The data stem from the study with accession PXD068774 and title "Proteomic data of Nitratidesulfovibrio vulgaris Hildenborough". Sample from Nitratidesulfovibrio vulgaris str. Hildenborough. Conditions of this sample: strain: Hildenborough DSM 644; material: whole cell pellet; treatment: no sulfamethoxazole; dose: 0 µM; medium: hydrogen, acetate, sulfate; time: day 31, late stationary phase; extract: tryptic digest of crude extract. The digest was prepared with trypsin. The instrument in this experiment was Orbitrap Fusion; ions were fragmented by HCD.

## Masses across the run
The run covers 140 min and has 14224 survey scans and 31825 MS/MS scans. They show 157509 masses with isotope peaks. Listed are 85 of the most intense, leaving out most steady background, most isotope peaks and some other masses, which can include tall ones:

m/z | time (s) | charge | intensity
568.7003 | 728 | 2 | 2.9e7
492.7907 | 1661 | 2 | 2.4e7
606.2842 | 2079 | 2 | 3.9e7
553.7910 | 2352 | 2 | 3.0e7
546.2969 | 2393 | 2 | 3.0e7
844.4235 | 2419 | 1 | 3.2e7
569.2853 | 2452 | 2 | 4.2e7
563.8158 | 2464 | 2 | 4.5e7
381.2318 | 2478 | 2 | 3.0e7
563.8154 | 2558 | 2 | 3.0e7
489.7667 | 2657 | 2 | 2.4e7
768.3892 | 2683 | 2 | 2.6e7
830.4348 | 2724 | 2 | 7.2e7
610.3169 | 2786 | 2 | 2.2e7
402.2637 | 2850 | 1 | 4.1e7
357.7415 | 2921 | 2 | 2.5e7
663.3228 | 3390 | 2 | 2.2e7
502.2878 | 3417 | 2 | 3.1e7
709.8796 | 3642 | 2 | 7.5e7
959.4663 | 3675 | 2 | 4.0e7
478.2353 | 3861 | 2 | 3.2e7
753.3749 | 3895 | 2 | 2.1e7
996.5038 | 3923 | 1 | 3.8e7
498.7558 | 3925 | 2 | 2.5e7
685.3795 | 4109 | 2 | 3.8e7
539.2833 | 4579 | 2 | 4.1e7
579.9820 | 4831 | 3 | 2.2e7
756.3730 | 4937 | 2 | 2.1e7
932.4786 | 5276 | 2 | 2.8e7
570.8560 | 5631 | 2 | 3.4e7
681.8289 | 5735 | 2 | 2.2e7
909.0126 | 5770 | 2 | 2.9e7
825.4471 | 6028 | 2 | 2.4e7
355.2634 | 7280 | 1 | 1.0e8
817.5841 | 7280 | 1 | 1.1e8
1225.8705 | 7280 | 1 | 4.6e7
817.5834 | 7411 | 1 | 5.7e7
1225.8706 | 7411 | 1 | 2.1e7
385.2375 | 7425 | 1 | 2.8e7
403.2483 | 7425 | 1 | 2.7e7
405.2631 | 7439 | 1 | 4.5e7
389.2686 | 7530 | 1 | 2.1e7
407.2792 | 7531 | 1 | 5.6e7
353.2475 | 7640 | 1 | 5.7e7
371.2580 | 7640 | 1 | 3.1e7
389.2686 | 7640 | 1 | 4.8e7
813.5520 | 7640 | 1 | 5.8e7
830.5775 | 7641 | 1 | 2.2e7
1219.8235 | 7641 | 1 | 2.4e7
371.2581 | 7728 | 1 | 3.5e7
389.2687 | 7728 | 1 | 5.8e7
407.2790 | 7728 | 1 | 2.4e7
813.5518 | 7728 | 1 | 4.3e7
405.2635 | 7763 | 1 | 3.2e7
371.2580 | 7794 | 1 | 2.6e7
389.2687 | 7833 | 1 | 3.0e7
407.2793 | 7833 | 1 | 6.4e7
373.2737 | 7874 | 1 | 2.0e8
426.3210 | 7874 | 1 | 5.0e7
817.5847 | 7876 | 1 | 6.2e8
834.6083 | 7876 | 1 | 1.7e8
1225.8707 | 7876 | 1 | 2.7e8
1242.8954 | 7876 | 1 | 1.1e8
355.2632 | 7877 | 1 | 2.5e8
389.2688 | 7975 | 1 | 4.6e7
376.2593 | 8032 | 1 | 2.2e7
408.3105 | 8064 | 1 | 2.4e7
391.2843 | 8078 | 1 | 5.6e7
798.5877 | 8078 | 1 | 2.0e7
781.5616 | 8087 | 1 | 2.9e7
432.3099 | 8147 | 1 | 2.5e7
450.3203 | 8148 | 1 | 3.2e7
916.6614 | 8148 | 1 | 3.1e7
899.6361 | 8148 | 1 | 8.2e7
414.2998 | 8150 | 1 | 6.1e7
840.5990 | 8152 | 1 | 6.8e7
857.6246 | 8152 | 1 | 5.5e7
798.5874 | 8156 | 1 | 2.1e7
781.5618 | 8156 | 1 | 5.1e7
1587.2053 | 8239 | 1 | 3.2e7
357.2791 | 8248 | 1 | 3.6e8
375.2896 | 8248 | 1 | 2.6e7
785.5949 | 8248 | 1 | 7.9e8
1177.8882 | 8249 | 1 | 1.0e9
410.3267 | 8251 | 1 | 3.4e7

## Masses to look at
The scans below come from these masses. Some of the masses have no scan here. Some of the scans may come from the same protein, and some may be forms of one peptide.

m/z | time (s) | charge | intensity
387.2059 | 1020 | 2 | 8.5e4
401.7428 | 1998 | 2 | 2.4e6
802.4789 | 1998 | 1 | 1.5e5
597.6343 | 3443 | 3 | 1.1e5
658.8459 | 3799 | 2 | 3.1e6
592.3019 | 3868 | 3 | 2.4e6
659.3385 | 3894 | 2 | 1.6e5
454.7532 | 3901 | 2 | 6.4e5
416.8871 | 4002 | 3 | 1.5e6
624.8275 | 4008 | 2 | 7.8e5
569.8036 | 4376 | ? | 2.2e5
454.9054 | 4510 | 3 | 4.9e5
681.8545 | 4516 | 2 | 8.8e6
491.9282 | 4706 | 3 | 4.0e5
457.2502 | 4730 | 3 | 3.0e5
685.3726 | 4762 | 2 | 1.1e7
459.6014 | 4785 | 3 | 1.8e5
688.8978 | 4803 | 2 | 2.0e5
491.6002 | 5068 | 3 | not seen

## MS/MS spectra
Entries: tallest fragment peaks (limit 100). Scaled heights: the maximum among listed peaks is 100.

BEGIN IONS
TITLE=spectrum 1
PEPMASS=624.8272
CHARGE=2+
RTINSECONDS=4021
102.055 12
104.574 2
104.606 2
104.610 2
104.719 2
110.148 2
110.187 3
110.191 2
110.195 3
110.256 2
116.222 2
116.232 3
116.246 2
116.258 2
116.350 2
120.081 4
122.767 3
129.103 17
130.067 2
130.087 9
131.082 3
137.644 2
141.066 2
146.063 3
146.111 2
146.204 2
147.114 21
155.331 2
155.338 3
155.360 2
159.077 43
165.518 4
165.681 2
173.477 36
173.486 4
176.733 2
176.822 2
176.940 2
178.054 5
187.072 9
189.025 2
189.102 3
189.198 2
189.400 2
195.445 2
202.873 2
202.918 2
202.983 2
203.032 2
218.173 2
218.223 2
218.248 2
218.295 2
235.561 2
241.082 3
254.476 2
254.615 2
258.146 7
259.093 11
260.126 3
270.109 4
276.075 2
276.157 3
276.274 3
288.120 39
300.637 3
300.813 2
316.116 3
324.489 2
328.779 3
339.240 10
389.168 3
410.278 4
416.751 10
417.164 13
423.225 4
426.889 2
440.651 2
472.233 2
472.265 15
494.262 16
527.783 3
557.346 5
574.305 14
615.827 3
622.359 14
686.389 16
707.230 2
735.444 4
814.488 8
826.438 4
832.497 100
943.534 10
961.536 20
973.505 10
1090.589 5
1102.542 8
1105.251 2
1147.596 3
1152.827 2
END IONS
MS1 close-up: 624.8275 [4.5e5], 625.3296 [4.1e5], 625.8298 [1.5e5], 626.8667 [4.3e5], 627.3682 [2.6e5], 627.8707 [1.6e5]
Peptide: TGEEPLKAFEK (0.99)
Assignments: {"immonium E": 102.055, "immonium F": 120.081, "y1-H2O": 129.103, "y1-NH3": 130.087, "a2": 131.082, "b2-H2O": 141.066, "y1": 147.114, "b2": 159.077, "int(GE)": 187.072, "int(EE-H2O)": 241.082, "y2-H2O": 258.146, "int(EE)": 259.093, "a3": 260.126, "b3-H2O": 270.109, "y2": 276.157, "b3": 288.120, "int(GEE)": 316.116, "int(PLK)": 339.240, "a4": 389.168, "int(PLKA)": 410.278, "y7++": 416.751, "b4": 417.164, "y3": 423.225, "y8-H2O++": 472.265, "y4": 494.262, "int(PLKAF)": 557.346, "y10++": 574.305, "parent-H2O++": 615.827, "y5": 622.359, "int(PLKAFE)": 686.389, "y6": 735.444, "y7-H2O": 814.488, "b8": 826.438, "y7": 832.497, "y8-H2O": 943.534, "y8": 961.536, "b9": 973.505, "y9": 1090.589, "b10": 1102.542, "y10": 1147.596}

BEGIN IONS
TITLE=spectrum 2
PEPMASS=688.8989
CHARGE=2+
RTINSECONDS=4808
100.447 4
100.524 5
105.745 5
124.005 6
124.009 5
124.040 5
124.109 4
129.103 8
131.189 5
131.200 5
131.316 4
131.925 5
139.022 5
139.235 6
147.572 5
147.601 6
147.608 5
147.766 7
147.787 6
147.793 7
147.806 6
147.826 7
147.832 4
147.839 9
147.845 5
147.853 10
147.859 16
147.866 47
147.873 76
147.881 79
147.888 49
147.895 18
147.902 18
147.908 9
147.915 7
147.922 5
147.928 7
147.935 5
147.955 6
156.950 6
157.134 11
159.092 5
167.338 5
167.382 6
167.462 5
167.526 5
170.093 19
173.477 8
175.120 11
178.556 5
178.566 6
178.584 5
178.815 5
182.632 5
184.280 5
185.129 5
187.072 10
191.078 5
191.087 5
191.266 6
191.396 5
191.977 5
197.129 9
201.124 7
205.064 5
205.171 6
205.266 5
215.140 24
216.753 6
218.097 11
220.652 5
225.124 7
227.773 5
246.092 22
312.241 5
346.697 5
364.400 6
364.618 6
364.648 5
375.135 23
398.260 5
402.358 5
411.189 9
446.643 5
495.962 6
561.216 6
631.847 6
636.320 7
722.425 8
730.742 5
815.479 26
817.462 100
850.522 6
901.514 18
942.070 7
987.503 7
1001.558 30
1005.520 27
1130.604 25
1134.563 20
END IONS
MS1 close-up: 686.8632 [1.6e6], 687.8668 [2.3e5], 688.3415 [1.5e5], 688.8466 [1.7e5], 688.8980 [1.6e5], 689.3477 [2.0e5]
Peptide: AIENVKPHLEVK (0.90)
Assignments: {"y1-H2O": 129.103, "a2": 157.134, "b2": 185.129, "b4-NH3": 411.189, "y6": 722.425, "y7": 850.522}
Likely interfering peptide: NMEWQSLQALR, charge 2, m/z 688.34; its peaks: y1 175.120, b2 246.092, b3 375.135, b4 561.216, y7 815.479, y8 1001.558

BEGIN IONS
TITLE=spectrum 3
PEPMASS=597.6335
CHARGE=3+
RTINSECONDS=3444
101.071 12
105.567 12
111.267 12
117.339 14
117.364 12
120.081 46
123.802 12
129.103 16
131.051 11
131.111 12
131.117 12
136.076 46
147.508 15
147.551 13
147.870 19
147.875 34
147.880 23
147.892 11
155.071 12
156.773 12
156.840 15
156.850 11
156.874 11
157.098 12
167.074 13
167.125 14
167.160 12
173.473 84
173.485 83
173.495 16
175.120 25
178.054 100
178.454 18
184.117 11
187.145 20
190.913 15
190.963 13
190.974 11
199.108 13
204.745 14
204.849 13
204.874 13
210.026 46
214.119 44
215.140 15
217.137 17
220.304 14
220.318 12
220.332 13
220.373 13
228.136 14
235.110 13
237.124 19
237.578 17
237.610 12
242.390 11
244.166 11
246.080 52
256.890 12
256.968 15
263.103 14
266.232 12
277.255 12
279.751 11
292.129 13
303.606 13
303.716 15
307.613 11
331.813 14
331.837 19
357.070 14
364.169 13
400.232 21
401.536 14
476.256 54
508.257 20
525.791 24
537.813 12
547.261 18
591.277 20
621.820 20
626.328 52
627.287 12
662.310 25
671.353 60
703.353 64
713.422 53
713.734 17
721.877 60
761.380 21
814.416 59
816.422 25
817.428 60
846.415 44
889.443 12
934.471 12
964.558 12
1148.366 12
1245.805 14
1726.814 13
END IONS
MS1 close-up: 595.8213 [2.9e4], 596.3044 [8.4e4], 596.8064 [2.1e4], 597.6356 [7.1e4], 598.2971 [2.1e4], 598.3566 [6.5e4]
Peptide: VGGATYQVPM[Oxidation]EVRPDR (0.90)
Assignments: {"immonium Q": 101.071, "a2": 129.103, "immonium Y": 136.076, "b2": 157.098, "y1": 175.120, "b3": 214.119, "y8-CH4SO++": 476.256, "y8++": 508.257, "y10++": 621.820, "y11-CH4SO++": 671.353, "y11++": 703.353, "y15-CH4SO++": 814.416, "y15++": 846.415}

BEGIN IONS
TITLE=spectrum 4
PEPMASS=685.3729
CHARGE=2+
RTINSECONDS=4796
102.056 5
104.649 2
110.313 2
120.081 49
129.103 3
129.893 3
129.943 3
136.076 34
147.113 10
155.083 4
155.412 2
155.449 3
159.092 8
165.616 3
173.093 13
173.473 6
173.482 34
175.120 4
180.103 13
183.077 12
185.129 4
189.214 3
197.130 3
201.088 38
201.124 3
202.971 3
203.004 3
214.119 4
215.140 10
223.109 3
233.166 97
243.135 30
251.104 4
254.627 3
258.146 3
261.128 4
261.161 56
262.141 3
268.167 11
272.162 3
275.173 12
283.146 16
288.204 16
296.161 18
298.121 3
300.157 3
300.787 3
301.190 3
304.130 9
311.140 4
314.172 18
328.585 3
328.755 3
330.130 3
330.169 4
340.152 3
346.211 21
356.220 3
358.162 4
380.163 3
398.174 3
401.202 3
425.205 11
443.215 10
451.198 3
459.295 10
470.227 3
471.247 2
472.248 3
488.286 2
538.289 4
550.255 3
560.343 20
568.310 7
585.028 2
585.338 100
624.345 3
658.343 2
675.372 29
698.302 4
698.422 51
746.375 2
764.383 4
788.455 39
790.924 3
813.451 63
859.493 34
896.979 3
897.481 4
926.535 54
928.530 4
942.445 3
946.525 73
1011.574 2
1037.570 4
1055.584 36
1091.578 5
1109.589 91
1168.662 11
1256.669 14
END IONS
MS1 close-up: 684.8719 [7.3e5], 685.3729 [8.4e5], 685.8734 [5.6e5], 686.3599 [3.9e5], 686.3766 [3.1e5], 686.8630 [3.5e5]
Peptide: IFYSALDTLAQK (0.99)
Assignments: {"immonium F": 120.081, "y1-H2O": 129.103, "immonium Y": 136.076, "y1": 147.113, "int(AL)": 185.129, "int(TL-H2O)": 197.130, "int(TL)": 215.140, "int(YS-CO)": 223.109, "a2": 233.166, "int(YS)": 251.104, "y2-NH3": 258.146, "b2": 261.161, "int(SAL)": 272.162, "y2": 275.173, "int(FY-CO)": 283.146, "int(ALD)": 300.157, "int(FY)": 311.140, "int(LDT)": 330.169, "y3": 346.211, "int(FYS-H2O)": 380.163, "int(FYS)": 398.174, "y4": 459.295, "y5": 560.343, "y6-NH3": 658.343, "y6": 675.372, "y7": 788.455, "y8": 859.493, "y9": 946.525, "y10-H2O": 1091.578, "y10": 1109.589, "y11": 1256.669}
Likely interfering peptide: EALELDIPAELR, charge 2, m/z 684.87; its peaks: y1 175.120, b2 201.088, y2 288.204, b3 314.172, b4 443.215, y4 488.286, y5 585.338, y6 698.422, y7 813.451, y8 926.535, y9 1055.584, y10 1168.662

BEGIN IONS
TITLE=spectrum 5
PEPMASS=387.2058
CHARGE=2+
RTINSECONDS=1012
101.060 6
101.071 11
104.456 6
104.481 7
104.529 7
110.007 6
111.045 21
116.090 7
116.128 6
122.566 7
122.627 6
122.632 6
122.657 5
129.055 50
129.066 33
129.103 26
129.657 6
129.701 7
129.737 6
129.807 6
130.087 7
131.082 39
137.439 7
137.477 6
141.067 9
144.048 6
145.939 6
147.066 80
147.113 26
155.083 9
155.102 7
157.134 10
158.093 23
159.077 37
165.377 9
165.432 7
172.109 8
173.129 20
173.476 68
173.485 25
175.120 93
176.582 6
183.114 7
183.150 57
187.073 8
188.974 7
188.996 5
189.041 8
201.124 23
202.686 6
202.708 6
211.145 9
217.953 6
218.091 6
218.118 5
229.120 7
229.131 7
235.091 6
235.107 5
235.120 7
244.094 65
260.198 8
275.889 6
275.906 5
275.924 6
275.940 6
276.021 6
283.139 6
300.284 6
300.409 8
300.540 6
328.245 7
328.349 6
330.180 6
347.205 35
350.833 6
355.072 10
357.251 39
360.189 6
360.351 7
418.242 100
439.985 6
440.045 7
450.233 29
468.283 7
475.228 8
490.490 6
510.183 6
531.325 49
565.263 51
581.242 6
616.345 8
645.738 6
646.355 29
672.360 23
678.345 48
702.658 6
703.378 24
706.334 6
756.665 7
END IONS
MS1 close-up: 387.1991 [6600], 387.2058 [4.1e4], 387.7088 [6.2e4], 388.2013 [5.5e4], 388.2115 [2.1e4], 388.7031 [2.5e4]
Against scan 1, this peptide measures about 475.24 Da lighter. Shared peaks include scan 1's b2 and y1. Moved by the same mass: scan 1's y6 to 260.198 (y2 here), y7 to 357.251 (y3 here), y10 to 672.360 (y6 here).
Peptide: TGEEPLK (0.90)
Assignments: {"y1-H2O": 129.103, "y1-NH3": 130.087, "a2": 131.082, "b2-H2O": 141.067, "y1": 147.113, "b2": 159.077, "y2": 260.198, "y3": 357.251, "y4-H2O": 468.283, "y6": 672.360}
Likely interfering peptide: AGDLATAR, charge 2, m/z 387.71; its peaks: b2 129.066, y1 175.120, b3 244.094, y3 347.205, y4 418.242, y5 531.325, y6 646.355, y7 703.378

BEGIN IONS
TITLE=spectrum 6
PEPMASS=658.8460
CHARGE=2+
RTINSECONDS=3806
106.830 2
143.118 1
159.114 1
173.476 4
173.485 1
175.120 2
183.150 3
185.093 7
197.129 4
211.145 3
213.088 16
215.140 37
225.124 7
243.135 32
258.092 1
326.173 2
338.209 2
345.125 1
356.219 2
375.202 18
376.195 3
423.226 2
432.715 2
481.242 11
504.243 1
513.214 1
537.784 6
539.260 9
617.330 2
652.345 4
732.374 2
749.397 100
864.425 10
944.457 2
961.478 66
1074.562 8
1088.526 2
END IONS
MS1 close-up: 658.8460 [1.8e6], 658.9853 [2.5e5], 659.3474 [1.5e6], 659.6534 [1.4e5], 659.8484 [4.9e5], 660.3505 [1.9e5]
Peptide: EILPDPLYNSR (0.99)
Assignments: {"y1": 175.120, "int(LP-CO)": 183.150, "int(PD-CO)": 185.093, "int(LP)": 211.145, "int(PD)": 213.088, "a2": 215.140, "b2-H2O": 225.124, "b2": 243.135, "int(LPD)": 326.173, "b3-H2O": 338.209, "b3": 356.219, "y6++": 375.202, "y3": 376.195, "int(LPDP)": 423.226, "y7++": 432.715, "y8++": 481.242, "y9++": 537.784, "y4": 539.260, "y5": 652.345, "y6-NH3": 732.374, "y6": 749.397, "y7": 864.425, "y8-NH3": 944.457, "y8": 961.478, "y9": 1074.562}

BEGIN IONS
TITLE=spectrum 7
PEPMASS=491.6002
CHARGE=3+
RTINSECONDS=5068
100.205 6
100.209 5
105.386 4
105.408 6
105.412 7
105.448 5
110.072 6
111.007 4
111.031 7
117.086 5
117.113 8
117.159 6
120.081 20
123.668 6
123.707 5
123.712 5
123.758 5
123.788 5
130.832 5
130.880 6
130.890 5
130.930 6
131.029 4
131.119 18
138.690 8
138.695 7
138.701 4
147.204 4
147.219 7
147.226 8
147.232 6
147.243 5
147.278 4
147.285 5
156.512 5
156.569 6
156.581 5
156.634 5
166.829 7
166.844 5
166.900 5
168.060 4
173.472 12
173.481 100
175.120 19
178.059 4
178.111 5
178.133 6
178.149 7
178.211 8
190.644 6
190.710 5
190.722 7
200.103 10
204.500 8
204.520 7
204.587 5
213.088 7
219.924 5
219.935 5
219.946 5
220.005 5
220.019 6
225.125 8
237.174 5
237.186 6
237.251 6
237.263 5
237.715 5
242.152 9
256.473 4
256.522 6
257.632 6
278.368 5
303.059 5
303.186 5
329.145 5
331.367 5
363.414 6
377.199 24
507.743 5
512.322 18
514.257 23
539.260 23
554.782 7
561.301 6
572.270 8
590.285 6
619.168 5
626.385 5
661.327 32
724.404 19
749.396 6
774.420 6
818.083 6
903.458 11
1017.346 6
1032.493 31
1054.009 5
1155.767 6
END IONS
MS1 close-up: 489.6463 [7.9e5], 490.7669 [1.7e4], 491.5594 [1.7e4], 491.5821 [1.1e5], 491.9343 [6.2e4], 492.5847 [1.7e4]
Compared with scan 6, the neutral mass is about 156.10 Da heavier. The peaks in common include that scan's y1, y4 and y6. Moved by the same mass: scan 6's b3 to 512.322 (b4 here).
Peptide: REILPDPLYNSR (0.90)
Assignments: {"y1": 175.120, "b4": 512.322, "y4": 539.260, "b6": 724.404, "y6": 749.396}
Likely interfering peptide: IQAQEELFHAMR, charge 3, m/z 491.58; its peaks: b2 242.152, y3 377.199, y4 514.257, y5 661.327, y7 903.458, y8 1032.493

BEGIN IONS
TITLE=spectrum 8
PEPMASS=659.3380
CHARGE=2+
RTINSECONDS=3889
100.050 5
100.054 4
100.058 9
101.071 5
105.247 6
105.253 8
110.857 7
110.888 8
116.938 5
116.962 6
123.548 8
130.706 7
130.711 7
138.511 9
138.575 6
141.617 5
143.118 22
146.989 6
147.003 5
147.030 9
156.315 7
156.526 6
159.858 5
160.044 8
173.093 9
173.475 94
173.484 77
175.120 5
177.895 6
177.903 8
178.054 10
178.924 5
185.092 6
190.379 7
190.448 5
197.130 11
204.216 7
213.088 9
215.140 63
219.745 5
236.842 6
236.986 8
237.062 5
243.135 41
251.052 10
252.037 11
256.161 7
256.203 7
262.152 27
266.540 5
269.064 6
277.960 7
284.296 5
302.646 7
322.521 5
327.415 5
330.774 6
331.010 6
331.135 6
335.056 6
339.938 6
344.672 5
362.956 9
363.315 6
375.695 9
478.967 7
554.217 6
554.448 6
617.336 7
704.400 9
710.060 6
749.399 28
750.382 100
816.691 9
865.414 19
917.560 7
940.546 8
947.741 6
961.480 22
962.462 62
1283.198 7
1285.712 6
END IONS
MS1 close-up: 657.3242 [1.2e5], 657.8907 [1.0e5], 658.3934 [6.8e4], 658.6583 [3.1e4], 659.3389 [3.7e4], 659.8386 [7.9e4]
Against scan 6, this peptide measures about 0.98 Da heavier. Shared peaks include that scan's b2 and y1. Moved by the same mass, divided by the ion's charge: scan 6's y6 to 750.382, y6++ to 375.695, y7 to 865.414, y8 to 962.462.
Peptide: EILPDPLYN[Deamidated]SR (0.95)
Assignments: {"y1": 175.120, "a2": 215.140, "b2": 243.135, "y2": 262.152, "y6++": 375.695, "y6": 750.382, "y7": 865.414, "y8": 962.462}

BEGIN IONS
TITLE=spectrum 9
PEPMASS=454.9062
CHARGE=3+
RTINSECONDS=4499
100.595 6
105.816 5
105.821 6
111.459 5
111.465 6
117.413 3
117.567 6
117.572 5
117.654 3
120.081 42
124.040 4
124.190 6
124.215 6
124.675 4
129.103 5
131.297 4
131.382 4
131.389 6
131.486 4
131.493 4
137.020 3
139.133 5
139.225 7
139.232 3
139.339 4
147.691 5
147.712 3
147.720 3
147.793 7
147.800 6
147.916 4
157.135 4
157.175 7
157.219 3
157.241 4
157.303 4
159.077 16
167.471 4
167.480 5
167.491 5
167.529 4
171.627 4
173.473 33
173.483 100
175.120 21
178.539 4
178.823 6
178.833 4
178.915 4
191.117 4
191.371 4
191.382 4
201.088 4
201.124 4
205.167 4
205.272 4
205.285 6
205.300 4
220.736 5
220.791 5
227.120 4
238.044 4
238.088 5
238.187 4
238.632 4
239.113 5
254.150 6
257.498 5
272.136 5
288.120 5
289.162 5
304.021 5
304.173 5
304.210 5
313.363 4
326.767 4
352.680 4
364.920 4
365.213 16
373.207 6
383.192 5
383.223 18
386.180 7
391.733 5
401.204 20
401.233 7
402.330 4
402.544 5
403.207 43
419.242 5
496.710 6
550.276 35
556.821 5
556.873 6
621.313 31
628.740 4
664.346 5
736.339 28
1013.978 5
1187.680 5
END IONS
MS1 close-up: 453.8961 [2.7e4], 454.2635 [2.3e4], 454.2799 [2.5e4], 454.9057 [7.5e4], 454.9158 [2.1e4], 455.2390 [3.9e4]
Peptide: LSAELLDAFNNR (0.99)
Assignments: {"immonium F": 120.081, "y1": 175.120, "b2": 201.124, "b3-H2O": 254.150, "y2-NH3": 272.136, "int(SAE)": 288.120, "y2": 289.162, "a4": 373.207, "b4-H2O": 383.192, "y3-NH3": 386.180, "b4": 401.204, "y3": 403.207, "y4": 550.276, "y5": 621.313, "y6": 736.339}

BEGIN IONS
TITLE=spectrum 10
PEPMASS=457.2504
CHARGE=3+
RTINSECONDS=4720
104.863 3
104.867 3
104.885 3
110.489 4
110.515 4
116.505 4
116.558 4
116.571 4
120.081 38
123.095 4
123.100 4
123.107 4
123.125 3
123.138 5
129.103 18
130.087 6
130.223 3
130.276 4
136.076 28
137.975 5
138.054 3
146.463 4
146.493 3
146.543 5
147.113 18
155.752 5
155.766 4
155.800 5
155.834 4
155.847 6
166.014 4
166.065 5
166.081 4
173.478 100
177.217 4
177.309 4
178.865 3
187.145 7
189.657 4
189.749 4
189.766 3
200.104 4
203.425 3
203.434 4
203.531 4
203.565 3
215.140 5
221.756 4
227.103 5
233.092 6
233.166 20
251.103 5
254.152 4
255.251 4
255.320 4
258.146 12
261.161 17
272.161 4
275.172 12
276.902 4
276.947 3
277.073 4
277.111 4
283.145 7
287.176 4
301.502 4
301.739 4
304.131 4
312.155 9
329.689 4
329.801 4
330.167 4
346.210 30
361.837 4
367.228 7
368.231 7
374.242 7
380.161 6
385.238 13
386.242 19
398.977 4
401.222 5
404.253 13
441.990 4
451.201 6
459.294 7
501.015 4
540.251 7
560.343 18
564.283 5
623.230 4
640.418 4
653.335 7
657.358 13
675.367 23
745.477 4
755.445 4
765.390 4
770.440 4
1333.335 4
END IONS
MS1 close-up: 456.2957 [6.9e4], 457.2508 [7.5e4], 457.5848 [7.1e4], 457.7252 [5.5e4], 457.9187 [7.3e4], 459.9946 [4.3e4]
Same neutral mass as scan 4, at another charge. Shared peaks include scan 4's b2, y1, y2, y3, y4, y5 and y6.
Peptide: IFYSALDTLAQK (0.99)
Assignments: {"immonium F": 120.081, "y1-H2O": 129.103, "y1-NH3": 130.087, "immonium Y": 136.076, "y1": 147.113, "a2": 233.166, "y2-NH3": 258.146, "b2": 261.161, "y5-NH3++": 272.161, "y2": 275.172, "int(LDT-H2O)": 312.155, "int(LDT)": 330.167, "y3": 346.210, "y4": 459.294, "y5": 560.343, "b5-H2O": 564.283, "y6-H2O": 657.358, "y6": 675.367, "y7-H2O": 770.440}

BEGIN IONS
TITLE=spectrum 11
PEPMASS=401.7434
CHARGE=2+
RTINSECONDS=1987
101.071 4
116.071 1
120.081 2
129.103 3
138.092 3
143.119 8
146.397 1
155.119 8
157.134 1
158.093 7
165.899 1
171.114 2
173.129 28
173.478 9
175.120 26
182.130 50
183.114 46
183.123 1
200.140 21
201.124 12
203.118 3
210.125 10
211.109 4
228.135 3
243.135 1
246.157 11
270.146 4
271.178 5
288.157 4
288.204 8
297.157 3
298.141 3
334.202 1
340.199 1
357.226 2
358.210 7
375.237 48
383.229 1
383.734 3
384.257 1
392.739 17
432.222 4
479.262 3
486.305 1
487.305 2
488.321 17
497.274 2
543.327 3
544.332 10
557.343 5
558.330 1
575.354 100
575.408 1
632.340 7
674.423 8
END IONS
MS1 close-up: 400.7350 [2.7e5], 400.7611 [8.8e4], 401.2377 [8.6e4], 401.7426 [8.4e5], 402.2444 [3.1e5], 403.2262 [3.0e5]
Peptide: QVSLSLR (0.99)
Assignments: {"a1": 101.071, "y1-NH3": 158.093, "int(SL-CO)": 173.129, "y1": 175.120, "int(SL-H2O)": 183.114, "a2": 200.140, "int(SL)": 201.124, "b2-H2O": 210.125, "b2-NH3": 211.109, "b2": 228.135, "int(SLS-H2O)": 270.146, "y2-NH3": 271.178, "int(SLS)": 288.157, "y2": 288.204, "b3-H2O": 297.157, "b3-NH3": 298.141, "y3-H2O": 357.226, "y3-NH3": 358.210, "y3": 375.237, "parent-H2O++": 392.739, "y4": 488.321, "b5-H2O": 497.274, "y5-H2O": 557.343, "y5-NH3": 558.330, "y5": 575.354, "y6": 674.423}

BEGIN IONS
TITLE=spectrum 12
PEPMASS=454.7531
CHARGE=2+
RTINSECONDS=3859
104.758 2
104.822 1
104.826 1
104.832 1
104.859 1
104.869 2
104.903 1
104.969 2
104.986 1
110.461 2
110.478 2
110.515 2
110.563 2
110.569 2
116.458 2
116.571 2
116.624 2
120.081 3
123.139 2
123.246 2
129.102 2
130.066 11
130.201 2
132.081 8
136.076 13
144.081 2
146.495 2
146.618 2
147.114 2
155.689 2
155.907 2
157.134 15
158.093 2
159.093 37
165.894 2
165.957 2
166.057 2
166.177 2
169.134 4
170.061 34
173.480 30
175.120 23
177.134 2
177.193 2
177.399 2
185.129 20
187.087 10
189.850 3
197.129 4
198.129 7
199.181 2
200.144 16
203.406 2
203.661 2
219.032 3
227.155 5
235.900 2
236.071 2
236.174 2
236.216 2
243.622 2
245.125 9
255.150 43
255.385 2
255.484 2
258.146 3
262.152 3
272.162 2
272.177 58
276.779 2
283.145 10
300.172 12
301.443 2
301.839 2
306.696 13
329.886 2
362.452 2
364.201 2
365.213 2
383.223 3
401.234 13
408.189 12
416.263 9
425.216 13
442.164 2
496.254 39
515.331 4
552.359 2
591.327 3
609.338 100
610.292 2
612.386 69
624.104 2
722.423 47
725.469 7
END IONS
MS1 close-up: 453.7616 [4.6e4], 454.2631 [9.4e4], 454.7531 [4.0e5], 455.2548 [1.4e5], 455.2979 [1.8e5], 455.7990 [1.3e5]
Peptide: WLIAYSR (0.99)
Assignments: {"immonium Y": 136.076, "y1-NH3": 158.093, "immonium W": 159.093, "y1": 175.120, "y2-NH3": 245.125, "y2": 262.152, "a2": 272.177, "b2": 300.172, "y3-NH3": 408.189, "y3": 425.216, "y4": 496.254, "y5-H2O": 591.327, "y5": 609.338, "y6": 722.423}
Likely interfering peptide: ALIPVLQR, charge 2, m/z 455.30; its peaks: b2 185.129, y3 416.263, y4 515.331, y5 612.386, y6 725.469

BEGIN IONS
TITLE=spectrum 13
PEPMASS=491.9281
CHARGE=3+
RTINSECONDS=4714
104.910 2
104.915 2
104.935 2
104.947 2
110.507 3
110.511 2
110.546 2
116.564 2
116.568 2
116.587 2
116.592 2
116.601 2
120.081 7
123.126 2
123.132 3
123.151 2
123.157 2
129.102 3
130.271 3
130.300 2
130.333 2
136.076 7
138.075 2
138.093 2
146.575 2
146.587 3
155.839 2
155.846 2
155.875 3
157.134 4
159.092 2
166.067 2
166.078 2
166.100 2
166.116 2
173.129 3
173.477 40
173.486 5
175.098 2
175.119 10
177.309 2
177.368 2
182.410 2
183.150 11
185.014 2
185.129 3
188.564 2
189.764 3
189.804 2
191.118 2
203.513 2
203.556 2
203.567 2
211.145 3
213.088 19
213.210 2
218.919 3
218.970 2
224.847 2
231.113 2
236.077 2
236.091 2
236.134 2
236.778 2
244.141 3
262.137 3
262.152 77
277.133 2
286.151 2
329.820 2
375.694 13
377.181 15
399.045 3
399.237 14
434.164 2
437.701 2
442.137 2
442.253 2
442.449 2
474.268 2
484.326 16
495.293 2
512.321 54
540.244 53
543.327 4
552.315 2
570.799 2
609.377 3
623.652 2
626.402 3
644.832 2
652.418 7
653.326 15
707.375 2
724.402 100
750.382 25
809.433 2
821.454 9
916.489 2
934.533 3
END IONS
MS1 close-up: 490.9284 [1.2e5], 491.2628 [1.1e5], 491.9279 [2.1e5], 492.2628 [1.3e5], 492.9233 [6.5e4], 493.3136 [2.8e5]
Compared with scan 7, this peptide measures about 0.98 Da heavier. The peaks in common include that scan's b4, b6 and y1. Shifted by that mass: scan 7's y4 to 540.244, y6 to 750.382.
Peptide: REILPDPLYN[Deamidated]SR (0.99)
Assignments: {"immonium Y": 136.076, "y1": 175.119, "int(LP-CO)": 183.150, "b3-H2O++": 191.118, "int(LP)": 211.145, "int(PD)": 213.088, "y2-H2O": 244.141, "y2": 262.152, "b2": 286.151, "y6++": 375.694, "y3": 377.181, "b3": 399.237, "a4": 484.326, "b4-NH3": 495.293, "b4": 512.321, "y4": 540.244, "b5": 609.377, "y5": 653.326, "b6-NH3": 707.375, "b6": 724.402, "y6": 750.382, "b7": 821.454, "b8": 934.533}

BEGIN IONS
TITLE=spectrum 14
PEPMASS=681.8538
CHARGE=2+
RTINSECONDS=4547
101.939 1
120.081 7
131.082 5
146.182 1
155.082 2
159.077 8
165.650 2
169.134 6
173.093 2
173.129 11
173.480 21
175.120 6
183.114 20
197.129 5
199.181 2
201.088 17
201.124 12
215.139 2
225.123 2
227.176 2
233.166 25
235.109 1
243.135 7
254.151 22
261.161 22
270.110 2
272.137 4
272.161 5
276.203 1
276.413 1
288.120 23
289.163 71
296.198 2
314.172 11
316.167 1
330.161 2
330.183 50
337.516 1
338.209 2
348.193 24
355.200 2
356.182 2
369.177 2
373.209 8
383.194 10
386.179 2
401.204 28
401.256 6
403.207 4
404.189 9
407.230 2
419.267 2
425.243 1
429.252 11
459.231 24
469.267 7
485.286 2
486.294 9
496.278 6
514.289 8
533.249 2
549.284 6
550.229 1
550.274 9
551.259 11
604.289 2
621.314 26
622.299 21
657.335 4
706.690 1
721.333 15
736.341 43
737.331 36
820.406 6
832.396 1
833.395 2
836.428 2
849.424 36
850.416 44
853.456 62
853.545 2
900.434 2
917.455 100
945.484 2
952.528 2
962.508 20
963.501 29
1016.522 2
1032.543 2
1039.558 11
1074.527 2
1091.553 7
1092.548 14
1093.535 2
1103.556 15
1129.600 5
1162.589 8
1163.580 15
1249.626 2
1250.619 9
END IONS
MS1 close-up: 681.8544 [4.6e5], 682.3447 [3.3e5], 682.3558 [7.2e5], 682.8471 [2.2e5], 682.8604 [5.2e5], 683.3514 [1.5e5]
The same neutral mass as scan 9, in a different charge state. Recurring here: that scan's b2, b4, y1, y2, y3, y4, y5 and y6.
Peptide: LSAELLDAFNNR (0.99)
Assignments: {"immonium F": 120.081, "a2": 173.129, "y1": 175.120, "b2-H2O": 183.114, "b2": 201.124, "b3-H2O": 254.151, "int(SAE-H2O)": 270.110, "y2-NH3": 272.137, "b3": 272.161, "int(SAE)": 288.120, "y2": 289.163, "int(AEL)": 314.172, "a4": 373.209, "b4-H2O": 383.194, "y3-NH3": 386.179, "b4": 401.204, "y3": 403.207, "a5": 486.294, "b5-H2O": 496.278, "b5": 514.289, "y4-NH3": 533.249, "y4": 550.274, "y5-NH3": 604.289, "y5": 621.314, "y6": 736.341, "y7-NH3": 832.396, "y7": 849.424, "y8-NH3": 945.484, "y8": 962.508, "y9": 1091.553, "y10": 1162.589, "y11": 1249.626}
Likely interfering peptide: IFSVPVGDAVM[Oxidation]GR, charge 2, m/z 682.36; its peaks: b2 261.161, b3 348.193, y5 549.284, y7 721.333, y8 820.406, y9 917.455, y10 1016.522, y11 1103.556, y12 1250.619

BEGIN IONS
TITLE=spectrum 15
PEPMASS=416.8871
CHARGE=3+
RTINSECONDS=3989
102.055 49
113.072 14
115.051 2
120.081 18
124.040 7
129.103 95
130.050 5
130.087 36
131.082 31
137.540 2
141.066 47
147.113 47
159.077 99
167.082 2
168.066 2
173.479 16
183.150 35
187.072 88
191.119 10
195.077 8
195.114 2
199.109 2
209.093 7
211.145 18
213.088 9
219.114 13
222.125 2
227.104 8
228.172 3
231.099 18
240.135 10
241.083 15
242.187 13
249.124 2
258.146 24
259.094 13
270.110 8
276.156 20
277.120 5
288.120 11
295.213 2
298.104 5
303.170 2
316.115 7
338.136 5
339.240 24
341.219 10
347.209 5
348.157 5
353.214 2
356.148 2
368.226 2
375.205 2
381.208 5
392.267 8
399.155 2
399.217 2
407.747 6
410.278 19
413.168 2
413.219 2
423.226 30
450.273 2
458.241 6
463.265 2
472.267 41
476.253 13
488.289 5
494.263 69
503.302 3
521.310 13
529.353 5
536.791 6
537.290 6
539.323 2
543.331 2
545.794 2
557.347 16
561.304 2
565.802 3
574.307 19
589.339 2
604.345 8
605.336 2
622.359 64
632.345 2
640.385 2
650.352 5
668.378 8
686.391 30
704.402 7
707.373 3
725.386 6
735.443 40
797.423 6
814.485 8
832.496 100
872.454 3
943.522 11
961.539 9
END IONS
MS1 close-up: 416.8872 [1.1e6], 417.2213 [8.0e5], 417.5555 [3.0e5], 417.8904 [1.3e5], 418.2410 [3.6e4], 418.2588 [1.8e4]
The same neutral mass as scan 1, at another charge. Shared peaks include scan 1's y2, y3, y4, y5, y6, y7, y8 and y10++.
Peptide: TGEEPLKAFEK (0.99)
Assignments: {"immonium E": 102.055, "immonium F": 120.081, "y1-H2O": 129.103, "y1-NH3": 130.087, "a2": 131.082, "b2-H2O": 141.066, "y1": 147.113, "b2": 159.077, "int(PL-CO)": 183.150, "int(GE)": 187.072, "int(AF-CO)": 191.119, "int(EP-CO)": 199.109, "int(EP-H2O)": 209.093, "int(PL)": 211.145, "int(AF)": 219.114, "int(EP)": 227.104, "int(EE-CO)": 231.099, "int(EE-H2O)": 241.083, "int(LK)": 242.187, "int(FE-CO)": 249.124, "y2-H2O": 258.146, "int(EE)": 259.094, "b3-H2O": 270.110, "y2": 276.156, "int(FE)": 277.120, "b3": 288.120, "int(GEE-H2O)": 298.104, "y5-NH3++": 303.170, "int(GEE)": 316.115, "int(EEP-H2O)": 338.136, "int(PLK)": 339.240, "int(KAF)": 347.209, "int(AFE)": 348.157, "int(EEP)": 356.148, "y6++": 368.226, "b4-H2O": 399.155, "y7-H2O++": 407.747, "int(PLKA)": 410.278, "int(GEEP)": 413.168, "y3": 423.226, "y8-H2O++": 472.267, "y4-H2O": 476.253, "y4": 494.263, "y9-H2O++": 536.791, "y9-H2O++ M+1": 537.290, "y9++": 545.794, "int(PLKAF)": 557.347, "y10++": 574.307, "y5-H2O": 604.345, "y5-NH3": 605.336, "y5": 622.359, "int(PLKAFE)": 686.391, "y6": 735.443, "y7-H2O": 814.485, "y7": 832.496, "y8-H2O": 943.522, "y8": 961.539}

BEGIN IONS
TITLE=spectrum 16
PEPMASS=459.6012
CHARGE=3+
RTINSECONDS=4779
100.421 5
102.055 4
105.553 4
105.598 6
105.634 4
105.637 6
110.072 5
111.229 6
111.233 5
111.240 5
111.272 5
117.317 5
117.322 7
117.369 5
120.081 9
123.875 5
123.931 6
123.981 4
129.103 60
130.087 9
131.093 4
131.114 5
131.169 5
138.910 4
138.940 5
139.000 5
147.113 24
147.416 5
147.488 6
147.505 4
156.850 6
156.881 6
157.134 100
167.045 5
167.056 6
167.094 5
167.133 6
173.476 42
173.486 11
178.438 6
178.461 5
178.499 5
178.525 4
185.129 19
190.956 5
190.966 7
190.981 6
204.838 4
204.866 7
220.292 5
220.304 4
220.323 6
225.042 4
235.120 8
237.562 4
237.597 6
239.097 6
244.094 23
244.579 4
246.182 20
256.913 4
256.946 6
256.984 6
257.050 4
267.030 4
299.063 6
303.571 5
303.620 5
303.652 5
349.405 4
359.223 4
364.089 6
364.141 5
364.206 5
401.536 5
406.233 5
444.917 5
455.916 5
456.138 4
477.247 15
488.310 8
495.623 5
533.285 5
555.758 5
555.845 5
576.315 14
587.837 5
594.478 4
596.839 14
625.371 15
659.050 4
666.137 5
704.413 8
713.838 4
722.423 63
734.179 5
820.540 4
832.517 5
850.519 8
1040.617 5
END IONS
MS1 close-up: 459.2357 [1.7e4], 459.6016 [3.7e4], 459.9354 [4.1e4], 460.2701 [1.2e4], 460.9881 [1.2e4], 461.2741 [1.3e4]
The same neutral mass as scan 2, at another charge and at about the same time. Shared peaks include that scan's b2, y6 and y7.
Peptide: AIENVKPHLEVK (0.99)
Assignments: {"immonium E": 102.055, "immonium H": 110.072, "y1-H2O": 129.103, "y1-NH3": 130.087, "y1": 147.113, "a2": 157.134, "b2": 185.129, "y2": 246.182, "int(PHLE)": 477.247, "y4": 488.310, "int(PHLEV)": 576.315, "y10-H2O++": 587.837, "y10++": 596.839, "y5": 625.371, "y6-H2O": 704.413, "y6": 722.423, "y7": 850.519}

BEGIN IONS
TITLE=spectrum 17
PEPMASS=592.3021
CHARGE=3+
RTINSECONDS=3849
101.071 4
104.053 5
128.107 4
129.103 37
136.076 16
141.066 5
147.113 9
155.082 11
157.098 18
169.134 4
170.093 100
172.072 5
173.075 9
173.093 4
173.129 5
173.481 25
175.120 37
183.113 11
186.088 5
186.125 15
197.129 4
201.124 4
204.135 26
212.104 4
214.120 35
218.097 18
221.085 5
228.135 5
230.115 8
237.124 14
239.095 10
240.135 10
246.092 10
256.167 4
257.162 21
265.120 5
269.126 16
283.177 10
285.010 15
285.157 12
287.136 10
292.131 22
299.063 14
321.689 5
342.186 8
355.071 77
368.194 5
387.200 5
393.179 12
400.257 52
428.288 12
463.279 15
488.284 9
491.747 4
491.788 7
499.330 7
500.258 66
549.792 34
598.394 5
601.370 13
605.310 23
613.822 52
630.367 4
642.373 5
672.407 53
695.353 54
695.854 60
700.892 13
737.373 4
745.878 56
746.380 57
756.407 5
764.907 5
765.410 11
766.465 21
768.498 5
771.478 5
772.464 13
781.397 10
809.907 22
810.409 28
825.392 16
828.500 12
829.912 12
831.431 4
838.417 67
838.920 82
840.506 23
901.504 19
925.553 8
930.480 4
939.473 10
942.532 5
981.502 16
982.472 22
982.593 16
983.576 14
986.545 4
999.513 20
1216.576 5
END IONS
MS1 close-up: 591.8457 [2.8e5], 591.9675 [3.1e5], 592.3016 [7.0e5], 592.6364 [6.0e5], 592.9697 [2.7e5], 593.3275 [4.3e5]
Against scan 3, this peptide measures about 15.99 Da lighter. Shared peaks include scan 3's b2, b3 and y1. Shifted by that mass, divided by the ion's charge: that scan's y8++ to 500.258, y10++ to 613.822, y11++ to 695.353, y15++ to 838.417.
Peptide: VGGATYQVPMEVRPDR (0.99)
Assignments: {"immonium Q": 101.071, "immonium M": 104.053, "a2": 129.103, "immonium Y": 136.076, "b2": 157.098, "y1": 175.120, "int(GGA)": 186.088, "a3": 186.125, "int(GAT-H2O)": 212.104, "b3": 214.120, "int(GAT)": 230.115, "a4": 257.162, "b4": 285.157, "int(GGAT)": 287.136, "y5++": 321.689, "b5-H2O": 368.194, "y3": 387.200, "int(TYQ)": 393.179, "y8-NH3++": 491.747, "y8++": 500.258, "y9++": 549.792, "y10-NH3++": 605.310, "y10++": 613.822, "y5": 642.373, "y11++": 695.353, "y11++ M+1": 695.854, "y12++": 745.878, "y12++ M+1": 746.380, "y13++": 781.397, "y14++": 809.907, "y14++ M+1": 810.409, "y15-NH3++": 829.912, "y15++": 838.417, "y15++ M+1": 838.920, "y8-H2O": 981.502, "y8": 999.513}

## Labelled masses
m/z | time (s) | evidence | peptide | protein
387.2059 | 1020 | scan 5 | TGEEPLK | rpsG
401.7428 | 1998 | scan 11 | QVSLSLR | rpsG
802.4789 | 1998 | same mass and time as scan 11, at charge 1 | QVSLSLR | rpsG
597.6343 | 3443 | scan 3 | VGGATYQVPM[Oxidation]EVRPDR | rpsG
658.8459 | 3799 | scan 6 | EILPDPLYNSR | rpsG
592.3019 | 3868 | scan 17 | VGGATYQVPMEVRPDR | rpsG
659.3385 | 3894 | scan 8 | EILPDPLYN[Deamidated]SR | rpsG
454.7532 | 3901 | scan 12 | WLIAYSR | rpsG
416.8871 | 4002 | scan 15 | TGEEPLKAFEK | rpsG
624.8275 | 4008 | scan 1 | TGEEPLKAFEK | rpsG
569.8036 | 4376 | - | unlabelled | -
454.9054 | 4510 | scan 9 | LSAELLDAFNNR | rpsG
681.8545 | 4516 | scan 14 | LSAELLDAFNNR | rpsG
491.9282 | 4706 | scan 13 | REILPDPLYN[Deamidated]SR | rpsG
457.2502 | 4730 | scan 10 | IFYSALDTLAQK | rpsG
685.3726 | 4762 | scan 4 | IFYSALDTLAQK | rpsG
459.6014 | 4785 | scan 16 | AIENVKPHLEVK | rpsG
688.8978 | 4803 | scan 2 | AIENVKPHLEVK | rpsG
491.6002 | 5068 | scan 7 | REILPDPLYNSR | rpsG

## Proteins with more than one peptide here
- Scans 1, 2, 3, 4, 5, 6, 7, 8, 9, 10, 11, 12, 13, 14, 15, 16 and 17: 10 peptides of Small ribosomal subunit protein uS7 (rpsG, Q72CI4). These scans cover residues 10-21, 42-76, 80-109 and 120-131 of its 156 residues.